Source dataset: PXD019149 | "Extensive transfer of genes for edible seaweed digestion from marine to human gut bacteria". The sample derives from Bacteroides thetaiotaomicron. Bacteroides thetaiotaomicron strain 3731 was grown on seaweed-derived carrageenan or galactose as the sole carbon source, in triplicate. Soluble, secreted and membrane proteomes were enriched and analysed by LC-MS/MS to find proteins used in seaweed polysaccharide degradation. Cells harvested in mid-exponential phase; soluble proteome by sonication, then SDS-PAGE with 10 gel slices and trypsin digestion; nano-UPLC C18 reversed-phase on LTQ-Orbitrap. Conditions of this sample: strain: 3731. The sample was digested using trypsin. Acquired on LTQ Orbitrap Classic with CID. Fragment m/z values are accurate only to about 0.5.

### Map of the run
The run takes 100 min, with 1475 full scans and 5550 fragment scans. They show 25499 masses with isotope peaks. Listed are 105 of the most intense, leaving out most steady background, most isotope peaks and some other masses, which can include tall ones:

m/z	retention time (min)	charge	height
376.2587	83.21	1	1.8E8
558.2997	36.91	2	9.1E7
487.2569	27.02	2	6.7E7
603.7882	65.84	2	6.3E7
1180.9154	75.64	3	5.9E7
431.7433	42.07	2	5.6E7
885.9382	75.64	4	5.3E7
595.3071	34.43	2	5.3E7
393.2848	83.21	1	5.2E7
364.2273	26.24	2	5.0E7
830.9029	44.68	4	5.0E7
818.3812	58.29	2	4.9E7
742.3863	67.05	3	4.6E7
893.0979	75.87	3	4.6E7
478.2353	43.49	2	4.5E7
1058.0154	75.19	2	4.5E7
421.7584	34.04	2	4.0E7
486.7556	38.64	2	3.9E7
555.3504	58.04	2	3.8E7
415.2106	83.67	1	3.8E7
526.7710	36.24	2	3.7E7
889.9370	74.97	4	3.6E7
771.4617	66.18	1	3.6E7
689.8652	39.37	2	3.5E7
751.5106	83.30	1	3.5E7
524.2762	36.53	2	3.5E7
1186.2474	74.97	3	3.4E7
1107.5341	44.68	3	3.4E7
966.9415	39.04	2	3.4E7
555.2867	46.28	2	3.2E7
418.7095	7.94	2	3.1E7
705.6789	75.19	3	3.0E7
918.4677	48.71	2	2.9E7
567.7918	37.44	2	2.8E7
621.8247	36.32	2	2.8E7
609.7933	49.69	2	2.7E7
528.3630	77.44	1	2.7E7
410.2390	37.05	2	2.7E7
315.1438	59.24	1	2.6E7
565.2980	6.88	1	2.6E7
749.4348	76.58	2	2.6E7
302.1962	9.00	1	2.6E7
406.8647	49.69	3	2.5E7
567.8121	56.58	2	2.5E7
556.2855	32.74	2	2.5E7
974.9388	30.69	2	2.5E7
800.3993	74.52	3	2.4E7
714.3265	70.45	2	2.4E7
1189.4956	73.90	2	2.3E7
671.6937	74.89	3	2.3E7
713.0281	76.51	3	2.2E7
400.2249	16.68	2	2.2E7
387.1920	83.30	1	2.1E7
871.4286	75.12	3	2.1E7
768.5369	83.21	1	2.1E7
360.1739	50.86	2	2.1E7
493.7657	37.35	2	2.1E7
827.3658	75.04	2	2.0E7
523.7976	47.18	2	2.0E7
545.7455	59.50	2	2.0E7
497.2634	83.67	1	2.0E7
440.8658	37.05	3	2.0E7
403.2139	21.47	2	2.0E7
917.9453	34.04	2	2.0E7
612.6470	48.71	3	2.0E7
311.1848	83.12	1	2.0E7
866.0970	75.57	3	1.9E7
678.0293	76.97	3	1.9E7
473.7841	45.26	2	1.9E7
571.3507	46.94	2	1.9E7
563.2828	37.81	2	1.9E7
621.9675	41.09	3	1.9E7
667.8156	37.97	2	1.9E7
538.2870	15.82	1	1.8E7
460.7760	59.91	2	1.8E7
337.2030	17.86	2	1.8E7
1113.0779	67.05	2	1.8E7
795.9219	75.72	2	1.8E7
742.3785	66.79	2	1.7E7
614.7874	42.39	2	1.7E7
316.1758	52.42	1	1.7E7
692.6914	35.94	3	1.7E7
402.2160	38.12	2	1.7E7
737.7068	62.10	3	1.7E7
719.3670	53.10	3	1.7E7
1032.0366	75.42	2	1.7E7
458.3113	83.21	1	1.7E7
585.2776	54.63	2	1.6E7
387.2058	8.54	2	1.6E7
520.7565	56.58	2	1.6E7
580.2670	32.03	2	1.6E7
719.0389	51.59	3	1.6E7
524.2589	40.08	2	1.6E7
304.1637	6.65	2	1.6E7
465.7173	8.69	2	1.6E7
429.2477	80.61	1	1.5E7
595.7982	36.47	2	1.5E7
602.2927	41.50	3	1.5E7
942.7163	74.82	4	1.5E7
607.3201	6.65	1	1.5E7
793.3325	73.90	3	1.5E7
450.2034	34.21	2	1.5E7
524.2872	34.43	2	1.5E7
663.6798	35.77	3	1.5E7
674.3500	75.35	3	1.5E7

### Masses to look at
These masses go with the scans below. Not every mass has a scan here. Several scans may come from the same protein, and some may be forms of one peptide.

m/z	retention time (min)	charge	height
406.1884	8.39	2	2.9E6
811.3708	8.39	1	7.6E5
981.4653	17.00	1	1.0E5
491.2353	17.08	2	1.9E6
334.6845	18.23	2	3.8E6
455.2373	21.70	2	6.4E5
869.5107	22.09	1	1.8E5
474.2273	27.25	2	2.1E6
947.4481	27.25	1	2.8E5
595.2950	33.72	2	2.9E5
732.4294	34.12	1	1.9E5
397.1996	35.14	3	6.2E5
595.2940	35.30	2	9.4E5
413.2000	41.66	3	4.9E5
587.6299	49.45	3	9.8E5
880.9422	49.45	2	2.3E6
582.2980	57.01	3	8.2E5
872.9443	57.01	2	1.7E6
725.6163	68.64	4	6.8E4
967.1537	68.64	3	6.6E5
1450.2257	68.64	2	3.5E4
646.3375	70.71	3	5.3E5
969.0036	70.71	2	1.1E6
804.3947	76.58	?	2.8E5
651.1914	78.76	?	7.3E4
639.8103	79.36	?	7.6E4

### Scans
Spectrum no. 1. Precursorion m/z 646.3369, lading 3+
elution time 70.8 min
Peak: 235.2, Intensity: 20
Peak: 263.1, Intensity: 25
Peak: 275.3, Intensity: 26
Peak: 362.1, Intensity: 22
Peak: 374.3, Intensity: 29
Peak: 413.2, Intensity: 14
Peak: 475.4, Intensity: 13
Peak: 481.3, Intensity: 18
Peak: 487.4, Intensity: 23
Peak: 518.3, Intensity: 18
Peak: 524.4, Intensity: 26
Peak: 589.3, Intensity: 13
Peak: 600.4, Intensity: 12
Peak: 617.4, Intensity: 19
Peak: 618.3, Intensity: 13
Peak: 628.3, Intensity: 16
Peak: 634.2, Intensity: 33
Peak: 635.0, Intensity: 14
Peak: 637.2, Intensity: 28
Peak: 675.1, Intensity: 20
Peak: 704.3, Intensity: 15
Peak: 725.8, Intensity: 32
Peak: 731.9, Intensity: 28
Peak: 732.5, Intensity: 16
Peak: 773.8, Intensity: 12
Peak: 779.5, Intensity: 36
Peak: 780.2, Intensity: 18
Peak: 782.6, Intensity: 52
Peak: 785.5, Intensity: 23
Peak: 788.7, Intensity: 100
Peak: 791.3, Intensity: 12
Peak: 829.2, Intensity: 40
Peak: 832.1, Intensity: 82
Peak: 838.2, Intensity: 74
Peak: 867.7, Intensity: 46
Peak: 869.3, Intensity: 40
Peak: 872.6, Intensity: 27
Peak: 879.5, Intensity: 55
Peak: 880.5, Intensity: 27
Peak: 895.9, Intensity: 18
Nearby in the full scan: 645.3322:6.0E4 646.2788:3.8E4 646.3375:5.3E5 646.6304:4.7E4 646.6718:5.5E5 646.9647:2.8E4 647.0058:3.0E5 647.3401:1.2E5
Candidates:
- DFVLNDPTYSGQILVAGK | confident, 99%
From: 3-isopropylmalate dehydratase small subunit (leuD, A0A0P0FCJ6)
Fragment ions:
235.2: a_2
263.1: b_2
275.3: y_3
362.1: b_3
374.3: y_4
475.4: b_4
487.4: y_5
518.3: y_10²⁺
524.4: b_9-H2O²⁺
589.3: b_5
600.4: y_6
617.4: y_12²⁺
675.1: y_13²⁺
704.3: b_6
725.8: b_13²⁺
731.9: y_14²⁺
782.6: b_14²⁺
785.5: y_8
788.7: y_15²⁺
832.1: b_15²⁺
838.2: y_16²⁺
867.7: b_16²⁺
872.6: y_9
895.9: b_17²⁺

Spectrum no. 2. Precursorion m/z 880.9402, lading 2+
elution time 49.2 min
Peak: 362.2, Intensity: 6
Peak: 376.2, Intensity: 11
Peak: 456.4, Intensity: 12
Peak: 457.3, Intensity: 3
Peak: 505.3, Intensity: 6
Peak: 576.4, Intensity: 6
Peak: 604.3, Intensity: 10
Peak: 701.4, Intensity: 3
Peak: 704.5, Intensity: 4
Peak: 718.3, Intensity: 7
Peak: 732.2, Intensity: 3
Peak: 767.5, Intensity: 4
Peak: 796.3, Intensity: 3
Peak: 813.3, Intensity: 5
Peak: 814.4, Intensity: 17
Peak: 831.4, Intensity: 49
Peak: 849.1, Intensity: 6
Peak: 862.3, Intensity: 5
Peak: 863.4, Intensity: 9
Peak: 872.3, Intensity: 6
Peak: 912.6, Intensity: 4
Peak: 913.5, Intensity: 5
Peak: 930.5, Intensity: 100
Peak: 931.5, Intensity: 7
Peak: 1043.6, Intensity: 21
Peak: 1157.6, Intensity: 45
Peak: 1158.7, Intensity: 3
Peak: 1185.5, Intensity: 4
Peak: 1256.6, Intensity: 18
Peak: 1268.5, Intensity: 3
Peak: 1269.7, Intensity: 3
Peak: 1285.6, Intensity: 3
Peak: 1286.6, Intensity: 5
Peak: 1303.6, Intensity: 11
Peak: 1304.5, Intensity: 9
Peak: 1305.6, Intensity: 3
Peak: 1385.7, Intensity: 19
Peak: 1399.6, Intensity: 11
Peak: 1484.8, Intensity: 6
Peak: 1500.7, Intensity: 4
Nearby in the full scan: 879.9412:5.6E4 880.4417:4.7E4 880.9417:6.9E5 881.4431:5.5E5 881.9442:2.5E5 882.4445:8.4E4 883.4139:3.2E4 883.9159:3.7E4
Candidates:
- M(ox)EVEVNLPEQTITNK | confident, 99%
From: 3-isopropylmalate dehydratase small subunit (leuD, A0A0P0FCJ6)
Fragment ions:
362.2: y_3
376.2: b_3
505.3: b_4
576.4: y_5
604.3: b_5
701.4: b_6-NH3
704.5: y_6
718.3: b_6
813.3: b_7-H2O
814.4: b_7-NH3
831.4: b_7
912.6: y_8-H2O
913.5: y_8-NH3
930.5: y_8
931.5: y_8+i
1043.6: y_9
1157.6: y_10
1158.7: y_10+i
1185.5: b_10
1256.6: y_11
1268.5: b_11-H2O
1286.6: b_11
1385.7: y_12
1399.6: b_12
1484.8: y_13
1500.7: b_13

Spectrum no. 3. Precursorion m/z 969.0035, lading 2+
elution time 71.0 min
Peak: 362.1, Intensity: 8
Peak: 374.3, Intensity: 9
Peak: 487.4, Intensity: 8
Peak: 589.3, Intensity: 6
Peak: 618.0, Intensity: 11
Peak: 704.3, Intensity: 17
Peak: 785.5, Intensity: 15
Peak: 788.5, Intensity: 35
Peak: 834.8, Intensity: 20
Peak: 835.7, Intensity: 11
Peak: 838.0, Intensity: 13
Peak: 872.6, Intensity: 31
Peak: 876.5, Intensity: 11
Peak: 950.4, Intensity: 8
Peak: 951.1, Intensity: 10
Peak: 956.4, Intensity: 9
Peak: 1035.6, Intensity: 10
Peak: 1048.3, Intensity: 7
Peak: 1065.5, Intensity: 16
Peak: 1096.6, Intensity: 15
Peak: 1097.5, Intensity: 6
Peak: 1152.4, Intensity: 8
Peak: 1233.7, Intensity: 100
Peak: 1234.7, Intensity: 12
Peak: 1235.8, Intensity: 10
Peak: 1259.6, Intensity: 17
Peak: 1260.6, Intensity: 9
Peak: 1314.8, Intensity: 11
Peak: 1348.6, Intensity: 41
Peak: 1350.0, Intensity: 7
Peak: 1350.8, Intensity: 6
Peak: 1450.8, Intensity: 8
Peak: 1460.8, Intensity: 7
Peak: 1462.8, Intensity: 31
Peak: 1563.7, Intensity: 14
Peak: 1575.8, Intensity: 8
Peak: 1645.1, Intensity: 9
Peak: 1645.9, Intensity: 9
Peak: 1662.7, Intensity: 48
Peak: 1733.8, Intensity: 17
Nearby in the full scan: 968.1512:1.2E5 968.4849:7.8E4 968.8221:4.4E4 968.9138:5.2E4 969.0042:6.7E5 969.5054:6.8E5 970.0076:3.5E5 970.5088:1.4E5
The same neutral mass as scan 1, at another charge and at about the same time. Recurring here: scan 1's b_5, b_6, y_4, y_5, y_8, y_9, y_15²⁺ and y_16²⁺.
Candidates:
- DFVLNDPTYSGQILVAGK | confident, 99%
From: 3-isopropylmalate dehydratase small subunit (leuD, A0A0P0FCJ6)
Fragment ions:
362.1: b_3
374.3: y_4
487.4: y_5
589.3: b_5
704.3: b_6
785.5: y_8
788.5: y_15²⁺
838.0: y_16²⁺
872.6: y_9
1035.6: y_10
1048.3: b_9-NH3
1065.5: b_9
1152.4: b_10
1233.7: y_12
1234.7: y_12+i
1348.6: y_13
1450.8: b_13
1462.8: y_14
1563.7: b_14
1575.8: y_15
1662.7: b_15
1733.8: b_16

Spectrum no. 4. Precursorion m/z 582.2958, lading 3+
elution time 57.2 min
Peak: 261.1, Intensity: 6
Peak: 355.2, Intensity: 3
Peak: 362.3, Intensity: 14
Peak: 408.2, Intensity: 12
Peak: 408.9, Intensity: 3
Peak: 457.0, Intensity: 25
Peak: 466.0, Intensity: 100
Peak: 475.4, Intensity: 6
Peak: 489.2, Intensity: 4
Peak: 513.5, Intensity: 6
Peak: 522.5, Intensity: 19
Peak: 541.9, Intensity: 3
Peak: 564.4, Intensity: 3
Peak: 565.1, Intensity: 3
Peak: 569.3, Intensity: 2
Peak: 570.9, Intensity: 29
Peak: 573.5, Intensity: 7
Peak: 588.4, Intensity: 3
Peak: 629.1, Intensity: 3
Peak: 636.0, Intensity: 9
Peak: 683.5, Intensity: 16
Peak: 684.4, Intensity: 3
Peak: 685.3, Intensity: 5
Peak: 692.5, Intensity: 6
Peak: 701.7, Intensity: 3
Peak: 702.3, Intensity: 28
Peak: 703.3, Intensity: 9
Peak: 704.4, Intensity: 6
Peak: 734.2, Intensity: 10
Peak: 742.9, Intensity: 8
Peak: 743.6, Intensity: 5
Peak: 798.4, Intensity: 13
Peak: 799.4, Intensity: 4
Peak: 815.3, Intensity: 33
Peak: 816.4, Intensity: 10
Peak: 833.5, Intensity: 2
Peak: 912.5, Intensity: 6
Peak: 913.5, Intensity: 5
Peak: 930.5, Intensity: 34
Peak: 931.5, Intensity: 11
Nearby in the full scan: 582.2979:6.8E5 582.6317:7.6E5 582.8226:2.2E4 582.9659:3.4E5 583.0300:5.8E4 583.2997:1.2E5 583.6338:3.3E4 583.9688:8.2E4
Relative to scan 2, this peptide measures about 16.00 Da lighter. Recurring here: scan 2's y_3 and y_8. Shifted by that mass: scan 2's b_4 to 489.2, b_5 to 588.4, b_6 to 702.3, b_7 to 815.3.
Candidates:
- MEVEVNLPEQTITNK | confident, 99%
From: 3-isopropylmalate dehydratase small subunit (leuD, A0A0P0FCJ6)
Fragment ions:
362.3: y_3
408.2: b_7²⁺ or y_7-H2O²⁺
457.0: b_8²⁺ or y_8-H2O²⁺
466.0: y_8²⁺
475.4: y_4
489.2: b_4
522.5: y_9²⁺
588.4: b_5
629.1: y_11²⁺
636.0: b_11²⁺
683.5: b_12-H2O²⁺
692.5: b_12²⁺
702.3: b_6
703.3: b_6+i
734.2: y_13-H2O²⁺ or b_13-H2O²⁺
742.9: y_13²⁺ or b_13²⁺
798.4: b_7-NH3 or y_14-H2O²⁺
815.3: b_7
816.4: b_7+i
833.5: y_7
912.5: b_8
930.5: y_8
931.5: y_8+i

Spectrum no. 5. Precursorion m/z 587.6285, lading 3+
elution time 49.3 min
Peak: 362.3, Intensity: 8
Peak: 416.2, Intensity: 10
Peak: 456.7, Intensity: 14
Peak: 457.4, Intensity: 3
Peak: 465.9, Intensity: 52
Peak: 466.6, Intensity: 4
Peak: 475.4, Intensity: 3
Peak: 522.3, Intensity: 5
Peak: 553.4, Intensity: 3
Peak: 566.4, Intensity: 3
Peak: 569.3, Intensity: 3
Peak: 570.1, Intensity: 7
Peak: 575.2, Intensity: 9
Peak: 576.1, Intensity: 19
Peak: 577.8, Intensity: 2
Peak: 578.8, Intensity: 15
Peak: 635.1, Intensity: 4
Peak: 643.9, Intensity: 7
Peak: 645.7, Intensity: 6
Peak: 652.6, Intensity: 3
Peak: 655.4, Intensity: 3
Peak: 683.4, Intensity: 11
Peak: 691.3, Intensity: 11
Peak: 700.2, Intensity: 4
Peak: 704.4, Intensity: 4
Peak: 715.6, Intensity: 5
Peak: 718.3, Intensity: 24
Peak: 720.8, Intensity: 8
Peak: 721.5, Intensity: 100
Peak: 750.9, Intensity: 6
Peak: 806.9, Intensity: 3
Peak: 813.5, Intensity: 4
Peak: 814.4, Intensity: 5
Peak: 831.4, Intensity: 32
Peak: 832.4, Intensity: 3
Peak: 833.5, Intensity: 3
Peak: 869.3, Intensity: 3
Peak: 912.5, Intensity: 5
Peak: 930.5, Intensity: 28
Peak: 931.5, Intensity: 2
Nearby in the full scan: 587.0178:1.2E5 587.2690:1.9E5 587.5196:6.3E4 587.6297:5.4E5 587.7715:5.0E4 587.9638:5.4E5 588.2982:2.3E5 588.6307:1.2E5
The same neutral mass as scan 2, in a different charge state and at about the same time. The peaks in common include scan 2's b_6, b_7, y_3, y_6 and y_8.
Candidates:
- M(ox)EVEVNLPEQTITNK | confident, 99%
From: 3-isopropylmalate dehydratase small subunit (leuD, A0A0P0FCJ6)
Fragment ions:
362.3: y_3
416.2: b_7²⁺
456.7: y_8-H2O²⁺
465.9: y_8²⁺
475.4: y_4
522.3: y_9²⁺
643.9: b_11²⁺
691.3: b_12-H2O²⁺
704.4: y_6
718.3: b_6
750.9: b_13²⁺
814.4: b_7-NH3
831.4: b_7
832.4: b_7+i
930.5: y_8
931.5: y_8+i

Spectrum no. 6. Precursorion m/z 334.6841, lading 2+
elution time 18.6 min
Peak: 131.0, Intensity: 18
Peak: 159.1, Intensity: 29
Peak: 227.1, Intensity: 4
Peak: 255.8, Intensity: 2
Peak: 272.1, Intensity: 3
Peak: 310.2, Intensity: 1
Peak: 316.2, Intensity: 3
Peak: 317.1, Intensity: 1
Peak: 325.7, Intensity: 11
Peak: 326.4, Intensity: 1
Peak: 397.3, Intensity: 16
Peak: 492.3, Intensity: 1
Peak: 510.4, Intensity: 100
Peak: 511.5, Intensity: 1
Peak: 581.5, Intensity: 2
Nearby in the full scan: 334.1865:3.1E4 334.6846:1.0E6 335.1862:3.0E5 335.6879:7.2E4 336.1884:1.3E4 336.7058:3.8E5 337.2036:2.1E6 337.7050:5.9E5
Candidates: no reliable match

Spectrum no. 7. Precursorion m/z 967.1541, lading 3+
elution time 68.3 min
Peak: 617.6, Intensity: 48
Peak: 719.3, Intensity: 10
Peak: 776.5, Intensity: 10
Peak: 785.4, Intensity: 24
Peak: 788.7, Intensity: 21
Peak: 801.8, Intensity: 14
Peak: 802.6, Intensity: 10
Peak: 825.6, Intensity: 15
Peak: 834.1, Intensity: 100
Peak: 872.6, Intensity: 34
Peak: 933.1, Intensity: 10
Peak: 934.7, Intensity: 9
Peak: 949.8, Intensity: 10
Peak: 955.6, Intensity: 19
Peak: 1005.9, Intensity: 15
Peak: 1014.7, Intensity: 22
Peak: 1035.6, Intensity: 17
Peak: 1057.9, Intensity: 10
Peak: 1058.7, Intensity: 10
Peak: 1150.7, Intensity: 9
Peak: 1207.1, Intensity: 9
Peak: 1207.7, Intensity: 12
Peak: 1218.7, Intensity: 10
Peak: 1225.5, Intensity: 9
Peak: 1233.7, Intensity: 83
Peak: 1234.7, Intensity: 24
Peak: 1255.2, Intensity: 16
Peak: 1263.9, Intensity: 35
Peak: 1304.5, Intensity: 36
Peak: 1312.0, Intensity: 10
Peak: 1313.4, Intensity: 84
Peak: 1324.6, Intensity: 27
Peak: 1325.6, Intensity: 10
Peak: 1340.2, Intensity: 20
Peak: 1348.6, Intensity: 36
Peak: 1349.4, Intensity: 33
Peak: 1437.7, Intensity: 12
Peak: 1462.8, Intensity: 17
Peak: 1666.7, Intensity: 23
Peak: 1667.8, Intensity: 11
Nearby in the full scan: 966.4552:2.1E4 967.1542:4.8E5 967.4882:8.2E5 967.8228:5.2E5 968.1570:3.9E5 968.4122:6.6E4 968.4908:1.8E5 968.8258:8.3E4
Against scan 3, this peptide measures about 962.45 Da heavier. The peaks in common include that scan's y_8, y_9, y_10, y_12, y_14 and y_15²⁺. Moved by the same mass: scan 3's b_3 to 1324.6 (b_12 here), b_6 to 1666.7 (b_15 here).
Candidates:
- YNADGSLNKDFVLNDPTYSGQILVAGK | confident, 99%
From: 3-isopropylmalate dehydratase small subunit (leuD, A0A0P0FCJ6)
Fragment ions:
617.6: y_12²⁺
719.3: b_13²⁺
776.5: b_14²⁺
785.4: y_8
788.7: y_15²⁺
834.1: b_15²⁺
872.6: y_9
933.1: b_17²⁺
1014.7: b_18²⁺
1035.6: y_10
1057.9: b_19²⁺
1150.7: b_21²⁺
1207.1: b_22²⁺
1218.7: y_23²⁺
1225.5: b_11
1233.7: y_12
1234.7: y_12+i
1263.9: b_23²⁺
1312.0: y_25²⁺
1313.4: b_24²⁺
1324.6: b_12
1325.6: b_12+i
1348.6: b_25²⁺ or y_13
1437.7: b_13
1462.8: y_14
1666.7: b_15
1667.8: b_15+i

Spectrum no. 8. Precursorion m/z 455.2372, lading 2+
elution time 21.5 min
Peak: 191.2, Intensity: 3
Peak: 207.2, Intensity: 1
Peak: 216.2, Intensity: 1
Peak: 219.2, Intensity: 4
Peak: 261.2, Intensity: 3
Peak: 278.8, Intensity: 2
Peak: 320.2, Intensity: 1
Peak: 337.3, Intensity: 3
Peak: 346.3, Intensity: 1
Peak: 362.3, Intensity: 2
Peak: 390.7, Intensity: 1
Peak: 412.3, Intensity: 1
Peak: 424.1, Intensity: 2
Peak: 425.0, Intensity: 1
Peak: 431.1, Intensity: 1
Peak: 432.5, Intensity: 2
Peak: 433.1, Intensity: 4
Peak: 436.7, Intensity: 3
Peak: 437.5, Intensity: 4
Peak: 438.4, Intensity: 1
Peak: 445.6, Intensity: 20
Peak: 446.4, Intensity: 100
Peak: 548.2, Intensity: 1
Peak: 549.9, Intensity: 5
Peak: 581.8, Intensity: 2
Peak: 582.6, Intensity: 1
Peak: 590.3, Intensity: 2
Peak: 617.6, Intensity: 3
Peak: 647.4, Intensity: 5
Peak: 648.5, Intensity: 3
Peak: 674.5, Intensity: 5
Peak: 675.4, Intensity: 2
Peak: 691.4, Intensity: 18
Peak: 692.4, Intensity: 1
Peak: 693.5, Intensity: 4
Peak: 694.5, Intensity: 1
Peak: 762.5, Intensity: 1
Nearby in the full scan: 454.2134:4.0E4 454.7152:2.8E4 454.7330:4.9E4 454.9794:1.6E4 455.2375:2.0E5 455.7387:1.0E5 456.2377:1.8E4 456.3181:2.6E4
Candidates:
- FATEVTNK | likely, 75%
From: DUF4627 domain-containing protein (GAN75_05015, A0A7J5K0N7), if the peptide is right
Fragment ions:
191.2: a_2
219.2: b_2
261.2: y_2
337.3: y_6-H2O²⁺
362.3: y_3
446.4: parent-H2O²⁺
674.5: y_6-NH3
675.4: y_6-NH3+i
691.4: y_6
692.4: y_6+i

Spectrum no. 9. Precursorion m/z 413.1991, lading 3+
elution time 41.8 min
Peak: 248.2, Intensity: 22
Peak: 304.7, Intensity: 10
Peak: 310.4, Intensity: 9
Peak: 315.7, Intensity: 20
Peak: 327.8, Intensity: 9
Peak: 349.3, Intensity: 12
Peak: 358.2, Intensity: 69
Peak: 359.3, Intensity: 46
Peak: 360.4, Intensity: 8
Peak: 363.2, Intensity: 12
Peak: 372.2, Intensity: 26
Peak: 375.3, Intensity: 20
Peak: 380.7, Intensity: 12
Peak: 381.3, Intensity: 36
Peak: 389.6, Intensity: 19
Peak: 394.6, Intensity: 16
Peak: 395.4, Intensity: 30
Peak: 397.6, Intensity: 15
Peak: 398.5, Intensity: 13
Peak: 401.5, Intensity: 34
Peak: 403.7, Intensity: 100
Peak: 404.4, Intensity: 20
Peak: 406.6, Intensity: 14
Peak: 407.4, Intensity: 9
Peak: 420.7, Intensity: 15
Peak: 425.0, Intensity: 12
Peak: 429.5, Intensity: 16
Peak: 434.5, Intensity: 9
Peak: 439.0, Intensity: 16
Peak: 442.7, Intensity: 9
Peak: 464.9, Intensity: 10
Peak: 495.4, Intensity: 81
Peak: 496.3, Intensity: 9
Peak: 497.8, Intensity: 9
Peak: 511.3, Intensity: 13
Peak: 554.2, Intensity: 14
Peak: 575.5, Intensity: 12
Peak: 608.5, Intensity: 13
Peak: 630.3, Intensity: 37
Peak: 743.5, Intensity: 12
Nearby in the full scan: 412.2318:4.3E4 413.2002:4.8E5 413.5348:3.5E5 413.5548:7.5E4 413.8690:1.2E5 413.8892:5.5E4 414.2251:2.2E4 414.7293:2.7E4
Candidates:
- SEHFEINAYK | confident, 99%
From: 3-isopropylmalate dehydratase small subunit (leuD, A0A0P0FCJ6)
Fragment ions:
304.7: y_5²⁺
310.4: y_2
315.7: b_5²⁺
372.2: b_6²⁺
381.3: y_3
429.5: b_7²⁺
464.9: b_8²⁺
495.4: y_4
496.3: y_4+i
511.3: y_8²⁺
608.5: y_5
630.3: b_5
743.5: b_6

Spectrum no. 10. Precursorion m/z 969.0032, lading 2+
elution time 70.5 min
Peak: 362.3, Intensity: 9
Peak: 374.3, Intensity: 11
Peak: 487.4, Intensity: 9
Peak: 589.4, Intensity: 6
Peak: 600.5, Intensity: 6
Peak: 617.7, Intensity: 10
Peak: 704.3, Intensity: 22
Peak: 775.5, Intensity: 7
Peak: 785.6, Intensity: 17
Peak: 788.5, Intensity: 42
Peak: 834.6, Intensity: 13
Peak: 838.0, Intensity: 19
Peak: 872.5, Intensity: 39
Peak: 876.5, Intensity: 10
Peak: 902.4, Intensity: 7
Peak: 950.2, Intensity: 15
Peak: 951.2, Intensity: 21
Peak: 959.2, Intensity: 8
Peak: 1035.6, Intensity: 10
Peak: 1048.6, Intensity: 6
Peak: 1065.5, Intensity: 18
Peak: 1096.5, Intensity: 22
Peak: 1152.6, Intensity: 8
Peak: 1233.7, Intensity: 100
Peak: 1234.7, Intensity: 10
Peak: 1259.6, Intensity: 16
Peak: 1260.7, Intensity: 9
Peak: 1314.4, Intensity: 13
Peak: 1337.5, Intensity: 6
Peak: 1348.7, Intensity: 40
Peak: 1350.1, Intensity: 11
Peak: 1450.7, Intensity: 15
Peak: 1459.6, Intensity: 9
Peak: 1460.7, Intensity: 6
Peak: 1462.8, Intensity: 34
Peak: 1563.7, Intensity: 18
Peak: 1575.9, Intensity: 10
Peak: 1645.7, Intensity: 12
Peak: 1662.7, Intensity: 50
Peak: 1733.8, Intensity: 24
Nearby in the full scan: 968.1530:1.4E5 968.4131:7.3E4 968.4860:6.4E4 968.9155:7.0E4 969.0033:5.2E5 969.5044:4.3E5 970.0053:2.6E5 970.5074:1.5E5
The same precursor as scan 3. Shared peaks include that scan's y_9, y_10, y_12, y_13, y_14, y_15, y_15²⁺ and y_16²⁺.
Candidates:
- DFVLNDPTYSGQILVAGK | confident, 99%
From: 3-isopropylmalate dehydratase small subunit (leuD, A0A0P0FCJ6)
Fragment ions:
362.3: b_3
374.3: y_4
487.4: y_5
589.4: b_5
600.5: y_6
617.7: y_12²⁺
704.3: b_6
785.6: y_8
788.5: y_15²⁺
838.0: y_16²⁺
872.5: y_9
902.4: b_8
1035.6: y_10
1048.6: b_9-NH3
1065.5: b_9
1152.6: b_10
1233.7: y_12
1234.7: y_12+i
1337.5: b_12
1348.7: y_13
1450.7: b_13
1462.8: y_14
1563.7: b_14
1575.9: y_15
1645.7: b_15-NH3
1662.7: b_15
1733.8: b_16

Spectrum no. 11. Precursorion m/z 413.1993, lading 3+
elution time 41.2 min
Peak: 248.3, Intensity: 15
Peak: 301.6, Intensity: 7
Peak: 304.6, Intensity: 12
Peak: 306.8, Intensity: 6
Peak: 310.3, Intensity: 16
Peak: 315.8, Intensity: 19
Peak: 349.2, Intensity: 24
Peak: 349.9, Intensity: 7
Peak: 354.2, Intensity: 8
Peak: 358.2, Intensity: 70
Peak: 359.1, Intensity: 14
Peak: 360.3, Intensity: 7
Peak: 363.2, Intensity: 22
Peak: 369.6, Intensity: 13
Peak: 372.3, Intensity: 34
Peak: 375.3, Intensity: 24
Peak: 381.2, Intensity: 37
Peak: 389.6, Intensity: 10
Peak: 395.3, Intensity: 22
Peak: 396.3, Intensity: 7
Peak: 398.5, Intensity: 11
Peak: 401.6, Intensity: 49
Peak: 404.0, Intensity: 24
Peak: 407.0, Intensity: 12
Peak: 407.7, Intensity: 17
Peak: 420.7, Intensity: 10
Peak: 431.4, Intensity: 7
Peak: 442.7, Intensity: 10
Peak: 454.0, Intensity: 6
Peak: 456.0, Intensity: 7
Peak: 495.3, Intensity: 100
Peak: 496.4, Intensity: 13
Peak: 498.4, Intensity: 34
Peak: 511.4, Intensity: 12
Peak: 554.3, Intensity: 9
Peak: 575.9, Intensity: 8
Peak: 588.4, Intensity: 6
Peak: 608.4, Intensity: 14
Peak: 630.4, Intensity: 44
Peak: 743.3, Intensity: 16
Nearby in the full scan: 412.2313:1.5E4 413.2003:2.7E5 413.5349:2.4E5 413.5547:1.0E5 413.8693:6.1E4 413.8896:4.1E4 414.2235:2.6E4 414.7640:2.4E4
The same precursor as scan 9. Recurring here: that scan's b_6, b_6²⁺, y_2, y_3, y_4, y_5, y_5²⁺ and y_8²⁺.
Candidates:
- SEHFEINAYK | confident, 99%
From: 3-isopropylmalate dehydratase small subunit (leuD, A0A0P0FCJ6)
Fragment ions:
248.3: y_4²⁺
304.6: y_5²⁺
306.8: b_5-H2O²⁺
310.3: y_2
315.8: b_5²⁺
354.2: b_3
363.2: y_3-H2O or b_6-H2O²⁺
369.6: y_6²⁺
372.3: b_6²⁺
381.2: y_3
442.7: y_7²⁺
456.0: b_8-H2O²⁺
495.3: y_4
496.4: y_4+i
511.4: y_8²⁺
575.9: y_9²⁺
608.4: y_5
630.4: b_5
743.3: b_6

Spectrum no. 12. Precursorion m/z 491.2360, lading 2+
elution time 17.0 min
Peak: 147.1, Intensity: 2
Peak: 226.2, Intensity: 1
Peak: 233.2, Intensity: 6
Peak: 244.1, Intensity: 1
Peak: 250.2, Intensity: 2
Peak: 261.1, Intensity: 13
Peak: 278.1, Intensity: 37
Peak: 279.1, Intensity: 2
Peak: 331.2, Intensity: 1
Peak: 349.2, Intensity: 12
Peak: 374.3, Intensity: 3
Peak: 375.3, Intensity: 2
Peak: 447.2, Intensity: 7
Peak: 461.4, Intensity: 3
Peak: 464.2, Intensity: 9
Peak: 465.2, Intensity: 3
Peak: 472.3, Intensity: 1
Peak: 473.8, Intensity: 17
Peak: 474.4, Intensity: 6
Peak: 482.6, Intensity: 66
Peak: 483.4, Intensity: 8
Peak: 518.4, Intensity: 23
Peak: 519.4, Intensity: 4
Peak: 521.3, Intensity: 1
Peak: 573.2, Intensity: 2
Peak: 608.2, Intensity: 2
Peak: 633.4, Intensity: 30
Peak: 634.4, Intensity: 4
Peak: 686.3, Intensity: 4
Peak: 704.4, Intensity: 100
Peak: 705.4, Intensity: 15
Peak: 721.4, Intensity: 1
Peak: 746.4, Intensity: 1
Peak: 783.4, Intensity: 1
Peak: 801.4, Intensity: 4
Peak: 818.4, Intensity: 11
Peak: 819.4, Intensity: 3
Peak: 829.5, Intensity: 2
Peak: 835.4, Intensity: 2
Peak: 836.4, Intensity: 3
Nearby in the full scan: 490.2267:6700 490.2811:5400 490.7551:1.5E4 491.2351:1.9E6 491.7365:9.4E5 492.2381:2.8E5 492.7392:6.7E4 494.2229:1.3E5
Candidates:
- YNADGSLNK | confident, 99%
From: 3-isopropylmalate dehydratase small subunit (leuD, A0A0P0FCJ6)
Fragment ions:
147.1: y_1
261.1: b_2-NH3 or y_2
278.1: b_2
331.2: b_3-H2O
349.2: b_3
374.3: y_3
447.2: b_4-NH3
461.4: y_4
464.2: b_4
465.2: b_4+i
482.6: parent-H2O²⁺
518.4: y_5
519.4: y_5+i
521.3: b_5
633.4: y_6
634.4: y_6+i
686.3: y_7-H2O
704.4: y_7
705.4: y_7+i
801.4: y_8-NH3
818.4: y_8
819.4: y_8+i
835.4: b_8

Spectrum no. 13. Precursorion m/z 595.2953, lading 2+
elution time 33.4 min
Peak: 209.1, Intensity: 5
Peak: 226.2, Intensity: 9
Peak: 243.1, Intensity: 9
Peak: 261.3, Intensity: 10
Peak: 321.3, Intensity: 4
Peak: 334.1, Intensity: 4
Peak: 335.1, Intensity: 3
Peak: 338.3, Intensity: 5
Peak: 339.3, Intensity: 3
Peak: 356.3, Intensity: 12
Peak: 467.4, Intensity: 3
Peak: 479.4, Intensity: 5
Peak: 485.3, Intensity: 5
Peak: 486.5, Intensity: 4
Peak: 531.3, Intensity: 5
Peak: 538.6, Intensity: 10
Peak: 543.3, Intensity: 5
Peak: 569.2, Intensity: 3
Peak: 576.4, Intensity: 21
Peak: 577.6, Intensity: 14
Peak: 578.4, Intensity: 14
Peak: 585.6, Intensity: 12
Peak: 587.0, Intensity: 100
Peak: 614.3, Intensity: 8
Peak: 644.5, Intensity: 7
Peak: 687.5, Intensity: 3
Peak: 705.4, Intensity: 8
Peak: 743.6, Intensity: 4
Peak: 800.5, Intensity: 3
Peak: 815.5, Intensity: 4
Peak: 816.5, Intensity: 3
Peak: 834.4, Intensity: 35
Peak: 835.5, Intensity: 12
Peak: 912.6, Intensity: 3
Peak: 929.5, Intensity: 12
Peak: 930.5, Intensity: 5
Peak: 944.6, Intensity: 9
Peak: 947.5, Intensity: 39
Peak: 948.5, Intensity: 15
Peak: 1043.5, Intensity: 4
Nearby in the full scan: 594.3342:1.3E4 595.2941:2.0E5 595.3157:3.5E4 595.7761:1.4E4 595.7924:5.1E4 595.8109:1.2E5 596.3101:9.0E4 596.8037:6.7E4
Candidates:
- NKIEEWENK | confident, 99%
From: 3-isopropylmalate dehydratase small subunit (leuD, A0A0P0FCJ6)
Fragment ions:
226.2: b_2-NH3
243.1: b_2
261.3: y_2
338.3: b_3-H2O
356.3: b_3
467.4: b_4-H2O
485.3: b_4
538.6: y_8²⁺
576.4: y_4
614.3: b_5
687.5: y_5-H2O
705.4: y_5
800.5: b_6
834.4: y_6
835.5: y_6+i
912.6: b_7-NH3
929.5: b_7
947.5: y_7
948.5: y_7+i
1043.5: b_8

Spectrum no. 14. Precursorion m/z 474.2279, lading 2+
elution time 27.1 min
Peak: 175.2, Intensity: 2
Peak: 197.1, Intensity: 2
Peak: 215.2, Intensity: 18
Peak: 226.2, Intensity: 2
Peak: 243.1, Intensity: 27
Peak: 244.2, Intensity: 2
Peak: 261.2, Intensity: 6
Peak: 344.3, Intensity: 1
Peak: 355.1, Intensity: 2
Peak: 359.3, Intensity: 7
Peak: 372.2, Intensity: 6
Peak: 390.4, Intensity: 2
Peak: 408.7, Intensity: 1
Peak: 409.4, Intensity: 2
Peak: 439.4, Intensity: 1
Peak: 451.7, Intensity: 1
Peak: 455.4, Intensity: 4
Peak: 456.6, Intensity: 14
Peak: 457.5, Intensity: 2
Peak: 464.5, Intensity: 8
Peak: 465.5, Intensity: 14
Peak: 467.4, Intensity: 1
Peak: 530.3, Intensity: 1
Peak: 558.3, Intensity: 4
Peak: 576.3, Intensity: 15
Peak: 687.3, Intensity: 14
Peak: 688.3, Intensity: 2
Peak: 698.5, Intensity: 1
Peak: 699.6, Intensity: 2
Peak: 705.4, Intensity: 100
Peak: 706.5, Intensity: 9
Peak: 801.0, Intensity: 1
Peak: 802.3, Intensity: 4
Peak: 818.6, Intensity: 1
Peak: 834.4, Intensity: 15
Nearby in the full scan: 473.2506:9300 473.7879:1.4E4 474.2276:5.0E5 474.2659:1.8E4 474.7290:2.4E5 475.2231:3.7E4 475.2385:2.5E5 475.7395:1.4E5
Relative to scan 13, the neutral mass is about 242.13 Da lighter. Shared peaks include that scan's y_2, y_4, y_5 and y_6. Shifted by that mass: scan 13's b_4 to 243.1 (b_2 here), b_7 to 687.3 (b_5 here).
Candidates:
- IEEWENK | confident, 99%
From: 3-isopropylmalate dehydratase small subunit (leuD, A0A0P0FCJ6)
Fragment ions:
215.2: a_2
243.1: b_2
261.2: y_2
390.4: y_3
465.5: parent-H2O²⁺
576.3: y_4
687.3: b_5
705.4: y_5
706.5: y_5+i
834.4: y_6

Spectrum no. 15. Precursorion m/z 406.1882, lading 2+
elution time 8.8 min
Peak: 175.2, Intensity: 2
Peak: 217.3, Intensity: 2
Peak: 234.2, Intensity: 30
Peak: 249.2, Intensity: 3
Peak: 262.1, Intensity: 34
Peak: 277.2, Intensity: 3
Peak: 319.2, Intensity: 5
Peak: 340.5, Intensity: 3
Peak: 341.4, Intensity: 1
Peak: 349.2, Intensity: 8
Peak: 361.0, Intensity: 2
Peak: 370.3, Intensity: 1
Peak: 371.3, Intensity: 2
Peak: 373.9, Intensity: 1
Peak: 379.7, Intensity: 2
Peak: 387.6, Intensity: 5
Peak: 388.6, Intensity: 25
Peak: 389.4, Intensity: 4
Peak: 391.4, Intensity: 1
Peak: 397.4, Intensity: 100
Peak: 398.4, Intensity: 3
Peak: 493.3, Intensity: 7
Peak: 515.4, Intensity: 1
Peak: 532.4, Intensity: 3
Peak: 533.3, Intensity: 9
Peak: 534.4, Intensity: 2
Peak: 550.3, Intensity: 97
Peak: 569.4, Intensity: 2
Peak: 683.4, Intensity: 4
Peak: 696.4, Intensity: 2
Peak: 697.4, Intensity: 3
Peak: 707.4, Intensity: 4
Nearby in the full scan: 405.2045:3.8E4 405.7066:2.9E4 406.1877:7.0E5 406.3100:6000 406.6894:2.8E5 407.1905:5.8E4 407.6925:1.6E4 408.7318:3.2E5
Candidates:
- NFGSGSSR | confident, 99%
From: 3-isopropylmalate dehydratase small subunit (leuD, A0A0P0FCJ6)
Fragment ions:
175.2: y_1
234.2: a_2
262.1: y_2 or b_2
319.2: b_3
349.2: y_3
397.4: parent-H2O²⁺
493.3: y_5
533.3: y_6-NH3 or b_6-NH3
550.3: y_6
697.4: y_7

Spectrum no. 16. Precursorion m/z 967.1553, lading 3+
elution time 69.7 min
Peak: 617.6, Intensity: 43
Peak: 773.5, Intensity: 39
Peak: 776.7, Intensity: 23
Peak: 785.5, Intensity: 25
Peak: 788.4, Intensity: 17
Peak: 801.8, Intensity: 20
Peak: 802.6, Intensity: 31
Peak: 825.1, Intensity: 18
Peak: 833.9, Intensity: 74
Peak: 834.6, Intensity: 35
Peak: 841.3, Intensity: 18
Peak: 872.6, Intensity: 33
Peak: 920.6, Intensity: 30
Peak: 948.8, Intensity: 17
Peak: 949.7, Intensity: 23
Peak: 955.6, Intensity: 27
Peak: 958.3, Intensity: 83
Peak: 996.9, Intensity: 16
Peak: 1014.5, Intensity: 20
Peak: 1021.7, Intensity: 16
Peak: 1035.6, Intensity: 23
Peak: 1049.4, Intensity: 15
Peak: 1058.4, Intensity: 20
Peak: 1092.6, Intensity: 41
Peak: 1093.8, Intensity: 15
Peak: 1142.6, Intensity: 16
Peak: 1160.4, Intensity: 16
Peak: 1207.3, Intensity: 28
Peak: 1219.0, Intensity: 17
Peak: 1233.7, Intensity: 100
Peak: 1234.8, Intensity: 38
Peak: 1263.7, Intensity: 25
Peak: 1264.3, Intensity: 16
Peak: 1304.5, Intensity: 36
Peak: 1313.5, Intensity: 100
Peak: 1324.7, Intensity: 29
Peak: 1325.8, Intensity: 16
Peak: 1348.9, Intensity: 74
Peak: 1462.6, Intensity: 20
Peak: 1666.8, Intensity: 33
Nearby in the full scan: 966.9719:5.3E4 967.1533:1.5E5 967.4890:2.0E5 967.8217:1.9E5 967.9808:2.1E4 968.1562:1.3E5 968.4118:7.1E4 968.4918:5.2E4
The same precursor as scan 7. Shared peaks include scan 7's b_24²⁺, y_8, y_9, y_10, y_12, y_12²⁺, y_15²⁺ and y_23²⁺.
Candidates:
- YNADGSLNKDFVLNDPTYSGQILVAGK | probable, 90%
From: 3-isopropylmalate dehydratase small subunit (leuD, A0A0P0FCJ6)
Fragment ions:
617.6: y_12²⁺
776.7: b_14²⁺
785.5: y_8
788.4: y_15²⁺
825.1: b_15-H2O²⁺
833.9: b_15²⁺
872.6: y_9
1014.5: b_18²⁺
1035.6: y_10
1058.4: b_19²⁺
1207.3: b_22²⁺
1219.0: y_23²⁺
1233.7: y_12
1234.8: y_12+i
1263.7: b_23²⁺
1313.5: b_24²⁺
1324.7: b_12
1325.8: b_12+i
1348.9: b_25²⁺
1666.8: b_15

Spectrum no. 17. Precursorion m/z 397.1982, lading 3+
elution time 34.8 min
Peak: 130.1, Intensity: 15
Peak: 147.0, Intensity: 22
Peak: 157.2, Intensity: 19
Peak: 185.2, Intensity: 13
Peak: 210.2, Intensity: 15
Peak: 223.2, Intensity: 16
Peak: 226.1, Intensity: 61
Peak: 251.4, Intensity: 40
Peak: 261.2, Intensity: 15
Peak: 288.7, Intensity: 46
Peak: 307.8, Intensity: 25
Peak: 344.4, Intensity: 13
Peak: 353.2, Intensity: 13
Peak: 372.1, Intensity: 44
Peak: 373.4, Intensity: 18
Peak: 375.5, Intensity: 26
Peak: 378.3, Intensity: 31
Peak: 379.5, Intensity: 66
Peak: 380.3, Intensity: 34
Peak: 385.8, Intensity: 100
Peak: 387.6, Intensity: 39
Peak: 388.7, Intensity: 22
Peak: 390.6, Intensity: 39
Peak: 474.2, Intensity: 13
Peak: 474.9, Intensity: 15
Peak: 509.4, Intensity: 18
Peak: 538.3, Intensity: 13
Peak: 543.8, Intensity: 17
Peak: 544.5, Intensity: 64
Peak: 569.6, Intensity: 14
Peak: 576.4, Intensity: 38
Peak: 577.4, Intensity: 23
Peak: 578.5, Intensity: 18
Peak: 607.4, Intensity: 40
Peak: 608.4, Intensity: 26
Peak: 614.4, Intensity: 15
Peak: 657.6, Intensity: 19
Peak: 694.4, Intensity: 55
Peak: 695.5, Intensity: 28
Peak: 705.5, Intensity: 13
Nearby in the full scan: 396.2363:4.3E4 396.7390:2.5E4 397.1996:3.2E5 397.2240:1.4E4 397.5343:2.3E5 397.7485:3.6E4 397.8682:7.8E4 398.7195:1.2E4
Same neutral mass as scan 13, in a different charge state. Recurring here: that scan's b_5, y_2, y_4, y_5 and y_8²⁺.
Candidates:
- NKIEEWENK | confident, 99%
From: 3-isopropylmalate dehydratase small subunit (leuD, A0A0P0FCJ6)
Fragment ions:
147.0: y_1
261.2: y_2
288.7: y_4²⁺
307.8: b_5²⁺
353.2: y_5²⁺
390.6: y_3
474.2: y_7²⁺
538.3: y_8²⁺
576.4: y_4
614.4: b_5
705.5: y_5

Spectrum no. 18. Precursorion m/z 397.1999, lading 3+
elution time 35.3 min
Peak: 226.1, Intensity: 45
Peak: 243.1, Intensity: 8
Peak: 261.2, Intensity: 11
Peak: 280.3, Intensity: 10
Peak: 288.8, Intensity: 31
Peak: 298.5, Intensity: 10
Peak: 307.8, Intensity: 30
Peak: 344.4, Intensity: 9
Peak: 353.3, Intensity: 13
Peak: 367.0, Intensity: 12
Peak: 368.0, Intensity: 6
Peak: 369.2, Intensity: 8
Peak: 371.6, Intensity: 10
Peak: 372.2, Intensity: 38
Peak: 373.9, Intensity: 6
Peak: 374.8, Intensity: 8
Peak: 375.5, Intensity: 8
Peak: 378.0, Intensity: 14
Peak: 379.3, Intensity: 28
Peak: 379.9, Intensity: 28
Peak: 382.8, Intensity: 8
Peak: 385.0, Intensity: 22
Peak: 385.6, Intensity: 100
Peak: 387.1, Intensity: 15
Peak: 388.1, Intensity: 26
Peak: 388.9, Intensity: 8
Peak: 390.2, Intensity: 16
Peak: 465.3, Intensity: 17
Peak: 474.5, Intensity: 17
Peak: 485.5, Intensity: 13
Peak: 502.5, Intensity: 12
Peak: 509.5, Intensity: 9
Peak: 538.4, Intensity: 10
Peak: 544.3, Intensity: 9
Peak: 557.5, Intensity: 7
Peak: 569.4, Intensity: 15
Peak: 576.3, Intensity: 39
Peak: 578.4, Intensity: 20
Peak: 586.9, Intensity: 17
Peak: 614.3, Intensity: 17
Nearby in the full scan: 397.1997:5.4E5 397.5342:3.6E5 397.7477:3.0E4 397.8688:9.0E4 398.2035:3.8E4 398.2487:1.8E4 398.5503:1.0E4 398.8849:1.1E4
Same neutral mass as scan 13, at another charge, but 2 min later. Shared peaks include scan 13's b_5, y_2, y_4 and y_8²⁺.
Candidates:
- NKIEEWENK | confident, 99%
From: 3-isopropylmalate dehydratase small subunit (leuD, A0A0P0FCJ6)
Fragment ions:
226.1: b_2-NH3
261.2: y_2
288.8: y_4²⁺
307.8: b_5²⁺
353.3: y_5²⁺
372.2: y_3-H2O
390.2: y_3
465.3: b_7²⁺ or y_7-H2O²⁺
474.5: y_7²⁺
538.4: y_8²⁺
576.3: y_4
614.3: b_5

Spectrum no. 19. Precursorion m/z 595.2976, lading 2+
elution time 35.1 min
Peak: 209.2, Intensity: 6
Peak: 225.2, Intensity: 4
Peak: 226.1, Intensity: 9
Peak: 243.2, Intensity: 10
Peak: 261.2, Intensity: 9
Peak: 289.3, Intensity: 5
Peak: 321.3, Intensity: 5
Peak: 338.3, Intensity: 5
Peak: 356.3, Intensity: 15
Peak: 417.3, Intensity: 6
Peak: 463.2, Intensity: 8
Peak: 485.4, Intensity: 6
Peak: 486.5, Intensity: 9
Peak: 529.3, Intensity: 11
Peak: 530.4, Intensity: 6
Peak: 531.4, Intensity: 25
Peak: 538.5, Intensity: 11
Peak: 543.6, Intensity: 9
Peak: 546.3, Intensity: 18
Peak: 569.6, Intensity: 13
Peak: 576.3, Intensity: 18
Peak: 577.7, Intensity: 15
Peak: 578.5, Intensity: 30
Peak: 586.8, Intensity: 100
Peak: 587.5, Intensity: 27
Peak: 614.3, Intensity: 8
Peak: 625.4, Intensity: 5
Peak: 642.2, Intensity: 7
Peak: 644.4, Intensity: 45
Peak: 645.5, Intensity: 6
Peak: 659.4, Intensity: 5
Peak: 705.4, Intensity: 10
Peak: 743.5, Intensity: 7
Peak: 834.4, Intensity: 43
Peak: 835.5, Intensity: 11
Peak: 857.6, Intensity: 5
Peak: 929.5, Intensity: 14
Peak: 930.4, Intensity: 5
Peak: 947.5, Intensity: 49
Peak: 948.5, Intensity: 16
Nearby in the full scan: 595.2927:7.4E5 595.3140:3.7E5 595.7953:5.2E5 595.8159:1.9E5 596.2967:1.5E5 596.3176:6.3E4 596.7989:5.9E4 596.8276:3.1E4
The same neutral mass as scan 18, at another charge and at about the same time. Recurring here: that scan's b_5, y_2, y_4 and y_8²⁺.
Candidates:
- NKIEEWENK | confident, 99%
From: 3-isopropylmalate dehydratase small subunit (leuD, A0A0P0FCJ6)
Fragment ions:
225.2: b_2-H2O
226.1: b_2-NH3
243.2: b_2
261.2: y_2
338.3: b_3-H2O
356.3: b_3
485.4: b_4
538.5: y_8²⁺
576.3: y_4
614.3: b_5
705.4: y_5
834.4: y_6
835.5: y_6+i
929.5: b_7
947.5: y_7
948.5: y_7+i

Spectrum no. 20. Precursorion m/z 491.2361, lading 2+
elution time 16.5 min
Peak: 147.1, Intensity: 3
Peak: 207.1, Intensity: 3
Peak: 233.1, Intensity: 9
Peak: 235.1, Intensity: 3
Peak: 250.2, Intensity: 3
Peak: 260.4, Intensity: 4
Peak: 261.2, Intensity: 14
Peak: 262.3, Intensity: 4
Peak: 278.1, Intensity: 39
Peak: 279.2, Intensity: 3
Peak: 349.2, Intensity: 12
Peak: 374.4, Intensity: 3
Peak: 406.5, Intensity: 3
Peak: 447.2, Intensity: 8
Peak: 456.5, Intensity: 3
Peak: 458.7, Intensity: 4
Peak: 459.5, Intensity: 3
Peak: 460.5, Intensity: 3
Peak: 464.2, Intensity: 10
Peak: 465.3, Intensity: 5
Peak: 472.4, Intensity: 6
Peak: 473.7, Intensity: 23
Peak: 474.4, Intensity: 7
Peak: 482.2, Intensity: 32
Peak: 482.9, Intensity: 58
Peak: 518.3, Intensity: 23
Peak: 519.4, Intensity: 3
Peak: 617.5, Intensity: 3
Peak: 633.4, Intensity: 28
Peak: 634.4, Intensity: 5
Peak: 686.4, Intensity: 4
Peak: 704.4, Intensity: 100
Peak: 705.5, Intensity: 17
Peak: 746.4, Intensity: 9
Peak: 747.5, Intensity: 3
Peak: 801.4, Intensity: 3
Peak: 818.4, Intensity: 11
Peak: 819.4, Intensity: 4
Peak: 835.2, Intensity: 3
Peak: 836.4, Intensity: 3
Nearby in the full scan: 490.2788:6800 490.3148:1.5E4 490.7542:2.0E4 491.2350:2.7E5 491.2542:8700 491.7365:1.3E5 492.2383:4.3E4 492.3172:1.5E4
The same precursor as scan 12. Recurring here: scan 12's b_2, b_3, b_4, y_1, y_5, y_6, y_7 and y_8.
Candidates:
- YNADGSLNK | confident, 99%
From: 3-isopropylmalate dehydratase small subunit (leuD, A0A0P0FCJ6)
Fragment ions:
147.1: y_1
250.2: a_2
261.2: y_2
278.1: b_2
349.2: b_3
447.2: b_4-NH3
464.2: b_4
482.2: parent-H2O²⁺
518.3: y_5
519.4: y_5+i
633.4: y_6
634.4: y_6+i
686.4: y_7-H2O
704.4: y_7
705.5: y_7+i
801.4: y_8-NH3
818.4: y_8
819.4: y_8+i

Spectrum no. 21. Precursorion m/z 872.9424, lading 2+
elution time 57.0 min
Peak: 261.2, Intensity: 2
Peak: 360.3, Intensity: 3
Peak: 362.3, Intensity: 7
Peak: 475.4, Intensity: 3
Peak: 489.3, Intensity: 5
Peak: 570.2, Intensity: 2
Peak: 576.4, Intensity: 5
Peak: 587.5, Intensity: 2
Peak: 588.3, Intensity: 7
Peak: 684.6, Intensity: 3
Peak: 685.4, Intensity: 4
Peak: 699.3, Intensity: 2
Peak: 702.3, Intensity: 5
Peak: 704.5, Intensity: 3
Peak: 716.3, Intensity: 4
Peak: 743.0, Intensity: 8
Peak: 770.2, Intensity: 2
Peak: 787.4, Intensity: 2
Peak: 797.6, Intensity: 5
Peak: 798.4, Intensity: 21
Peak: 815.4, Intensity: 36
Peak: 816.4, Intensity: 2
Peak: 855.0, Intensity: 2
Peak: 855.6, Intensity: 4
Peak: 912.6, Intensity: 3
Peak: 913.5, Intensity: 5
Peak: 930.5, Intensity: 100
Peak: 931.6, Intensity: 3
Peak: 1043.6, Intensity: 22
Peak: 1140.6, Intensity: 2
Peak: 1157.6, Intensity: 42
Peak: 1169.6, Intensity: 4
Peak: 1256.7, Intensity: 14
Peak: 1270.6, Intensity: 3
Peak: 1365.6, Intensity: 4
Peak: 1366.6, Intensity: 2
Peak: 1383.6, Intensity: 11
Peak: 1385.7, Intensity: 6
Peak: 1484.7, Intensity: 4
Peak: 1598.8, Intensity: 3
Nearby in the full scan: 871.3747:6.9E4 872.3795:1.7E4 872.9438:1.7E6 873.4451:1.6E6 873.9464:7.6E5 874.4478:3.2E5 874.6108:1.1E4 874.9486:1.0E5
Same neutral mass as scan 4, in a different charge state and at about the same time. Shared peaks include scan 4's b_4, b_5, b_6, b_7, y_3, y_4 and y_8.
Candidates:
- MEVEVNLPEQTITNK | confident, 99%
From: 3-isopropylmalate dehydratase small subunit (leuD, A0A0P0FCJ6)
Fragment ions:
360.3: b_3
362.3: y_3
475.4: y_4
489.3: b_4
570.2: b_5-H2O
576.4: y_5
588.3: b_5
685.4: b_6-NH3
702.3: b_6
704.5: y_6
743.0: y_13²⁺
787.4: a_7
798.4: b_7-NH3
815.4: b_7
913.5: y_8-NH3
930.5: y_8
931.6: y_8+i
1043.6: y_9
1140.6: y_10-NH3
1157.6: y_10
1169.6: b_10
1256.7: y_11
1270.6: b_11
1365.6: b_12-H2O
1383.6: b_12
1385.7: y_12
1598.8: b_14

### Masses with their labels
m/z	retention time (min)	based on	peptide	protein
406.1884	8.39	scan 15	NFGSGSSR	leuD
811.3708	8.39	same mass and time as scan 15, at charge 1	NFGSGSSR	leuD
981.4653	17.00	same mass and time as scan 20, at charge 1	YNADGSLNK	leuD
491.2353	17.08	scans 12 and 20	YNADGSLNK	leuD
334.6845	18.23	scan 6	unknown	-
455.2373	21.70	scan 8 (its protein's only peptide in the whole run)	FATEVTNK (uncertain)	DUF4627 domain-containing protein (A0A7J5K0N7), if the peptide is right (rests on one peptide)
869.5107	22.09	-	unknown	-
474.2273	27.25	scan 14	IEEWENK	leuD
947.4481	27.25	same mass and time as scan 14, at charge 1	IEEWENK	leuD
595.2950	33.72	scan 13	NKIEEWENK	leuD
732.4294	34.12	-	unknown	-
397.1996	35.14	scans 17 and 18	NKIEEWENK	leuD
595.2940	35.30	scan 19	NKIEEWENK	leuD
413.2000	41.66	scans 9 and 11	SEHFEINAYK	leuD
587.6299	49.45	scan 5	M(ox)EVEVNLPEQTITNK	leuD
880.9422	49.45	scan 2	M(ox)EVEVNLPEQTITNK	leuD
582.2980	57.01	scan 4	MEVEVNLPEQTITNK	leuD
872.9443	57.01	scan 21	MEVEVNLPEQTITNK	leuD
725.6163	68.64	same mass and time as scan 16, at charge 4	YNADGSLNKDFVLNDPTYSGQILVAGK	leuD
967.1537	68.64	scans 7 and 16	YNADGSLNKDFVLNDPTYSGQILVAGK	leuD
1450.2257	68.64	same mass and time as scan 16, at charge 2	YNADGSLNKDFVLNDPTYSGQILVAGK	leuD
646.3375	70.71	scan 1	DFVLNDPTYSGQILVAGK	leuD
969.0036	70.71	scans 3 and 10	DFVLNDPTYSGQILVAGK	leuD
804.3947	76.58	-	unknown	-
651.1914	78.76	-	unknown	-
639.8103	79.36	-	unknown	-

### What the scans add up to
- Scans 1, 2, 3, 4, 5, 7, 9, 10, 11, 12, 13, 14, 15, 16, 17, 18, 19, 20 and 21: 8 peptides of 3-isopropylmalate dehydratase small subunit (leuD, A0A0P0FCJ6). These scans cover residues 52-86, 142-156, 161-170 and 189-197 of its 200 residues.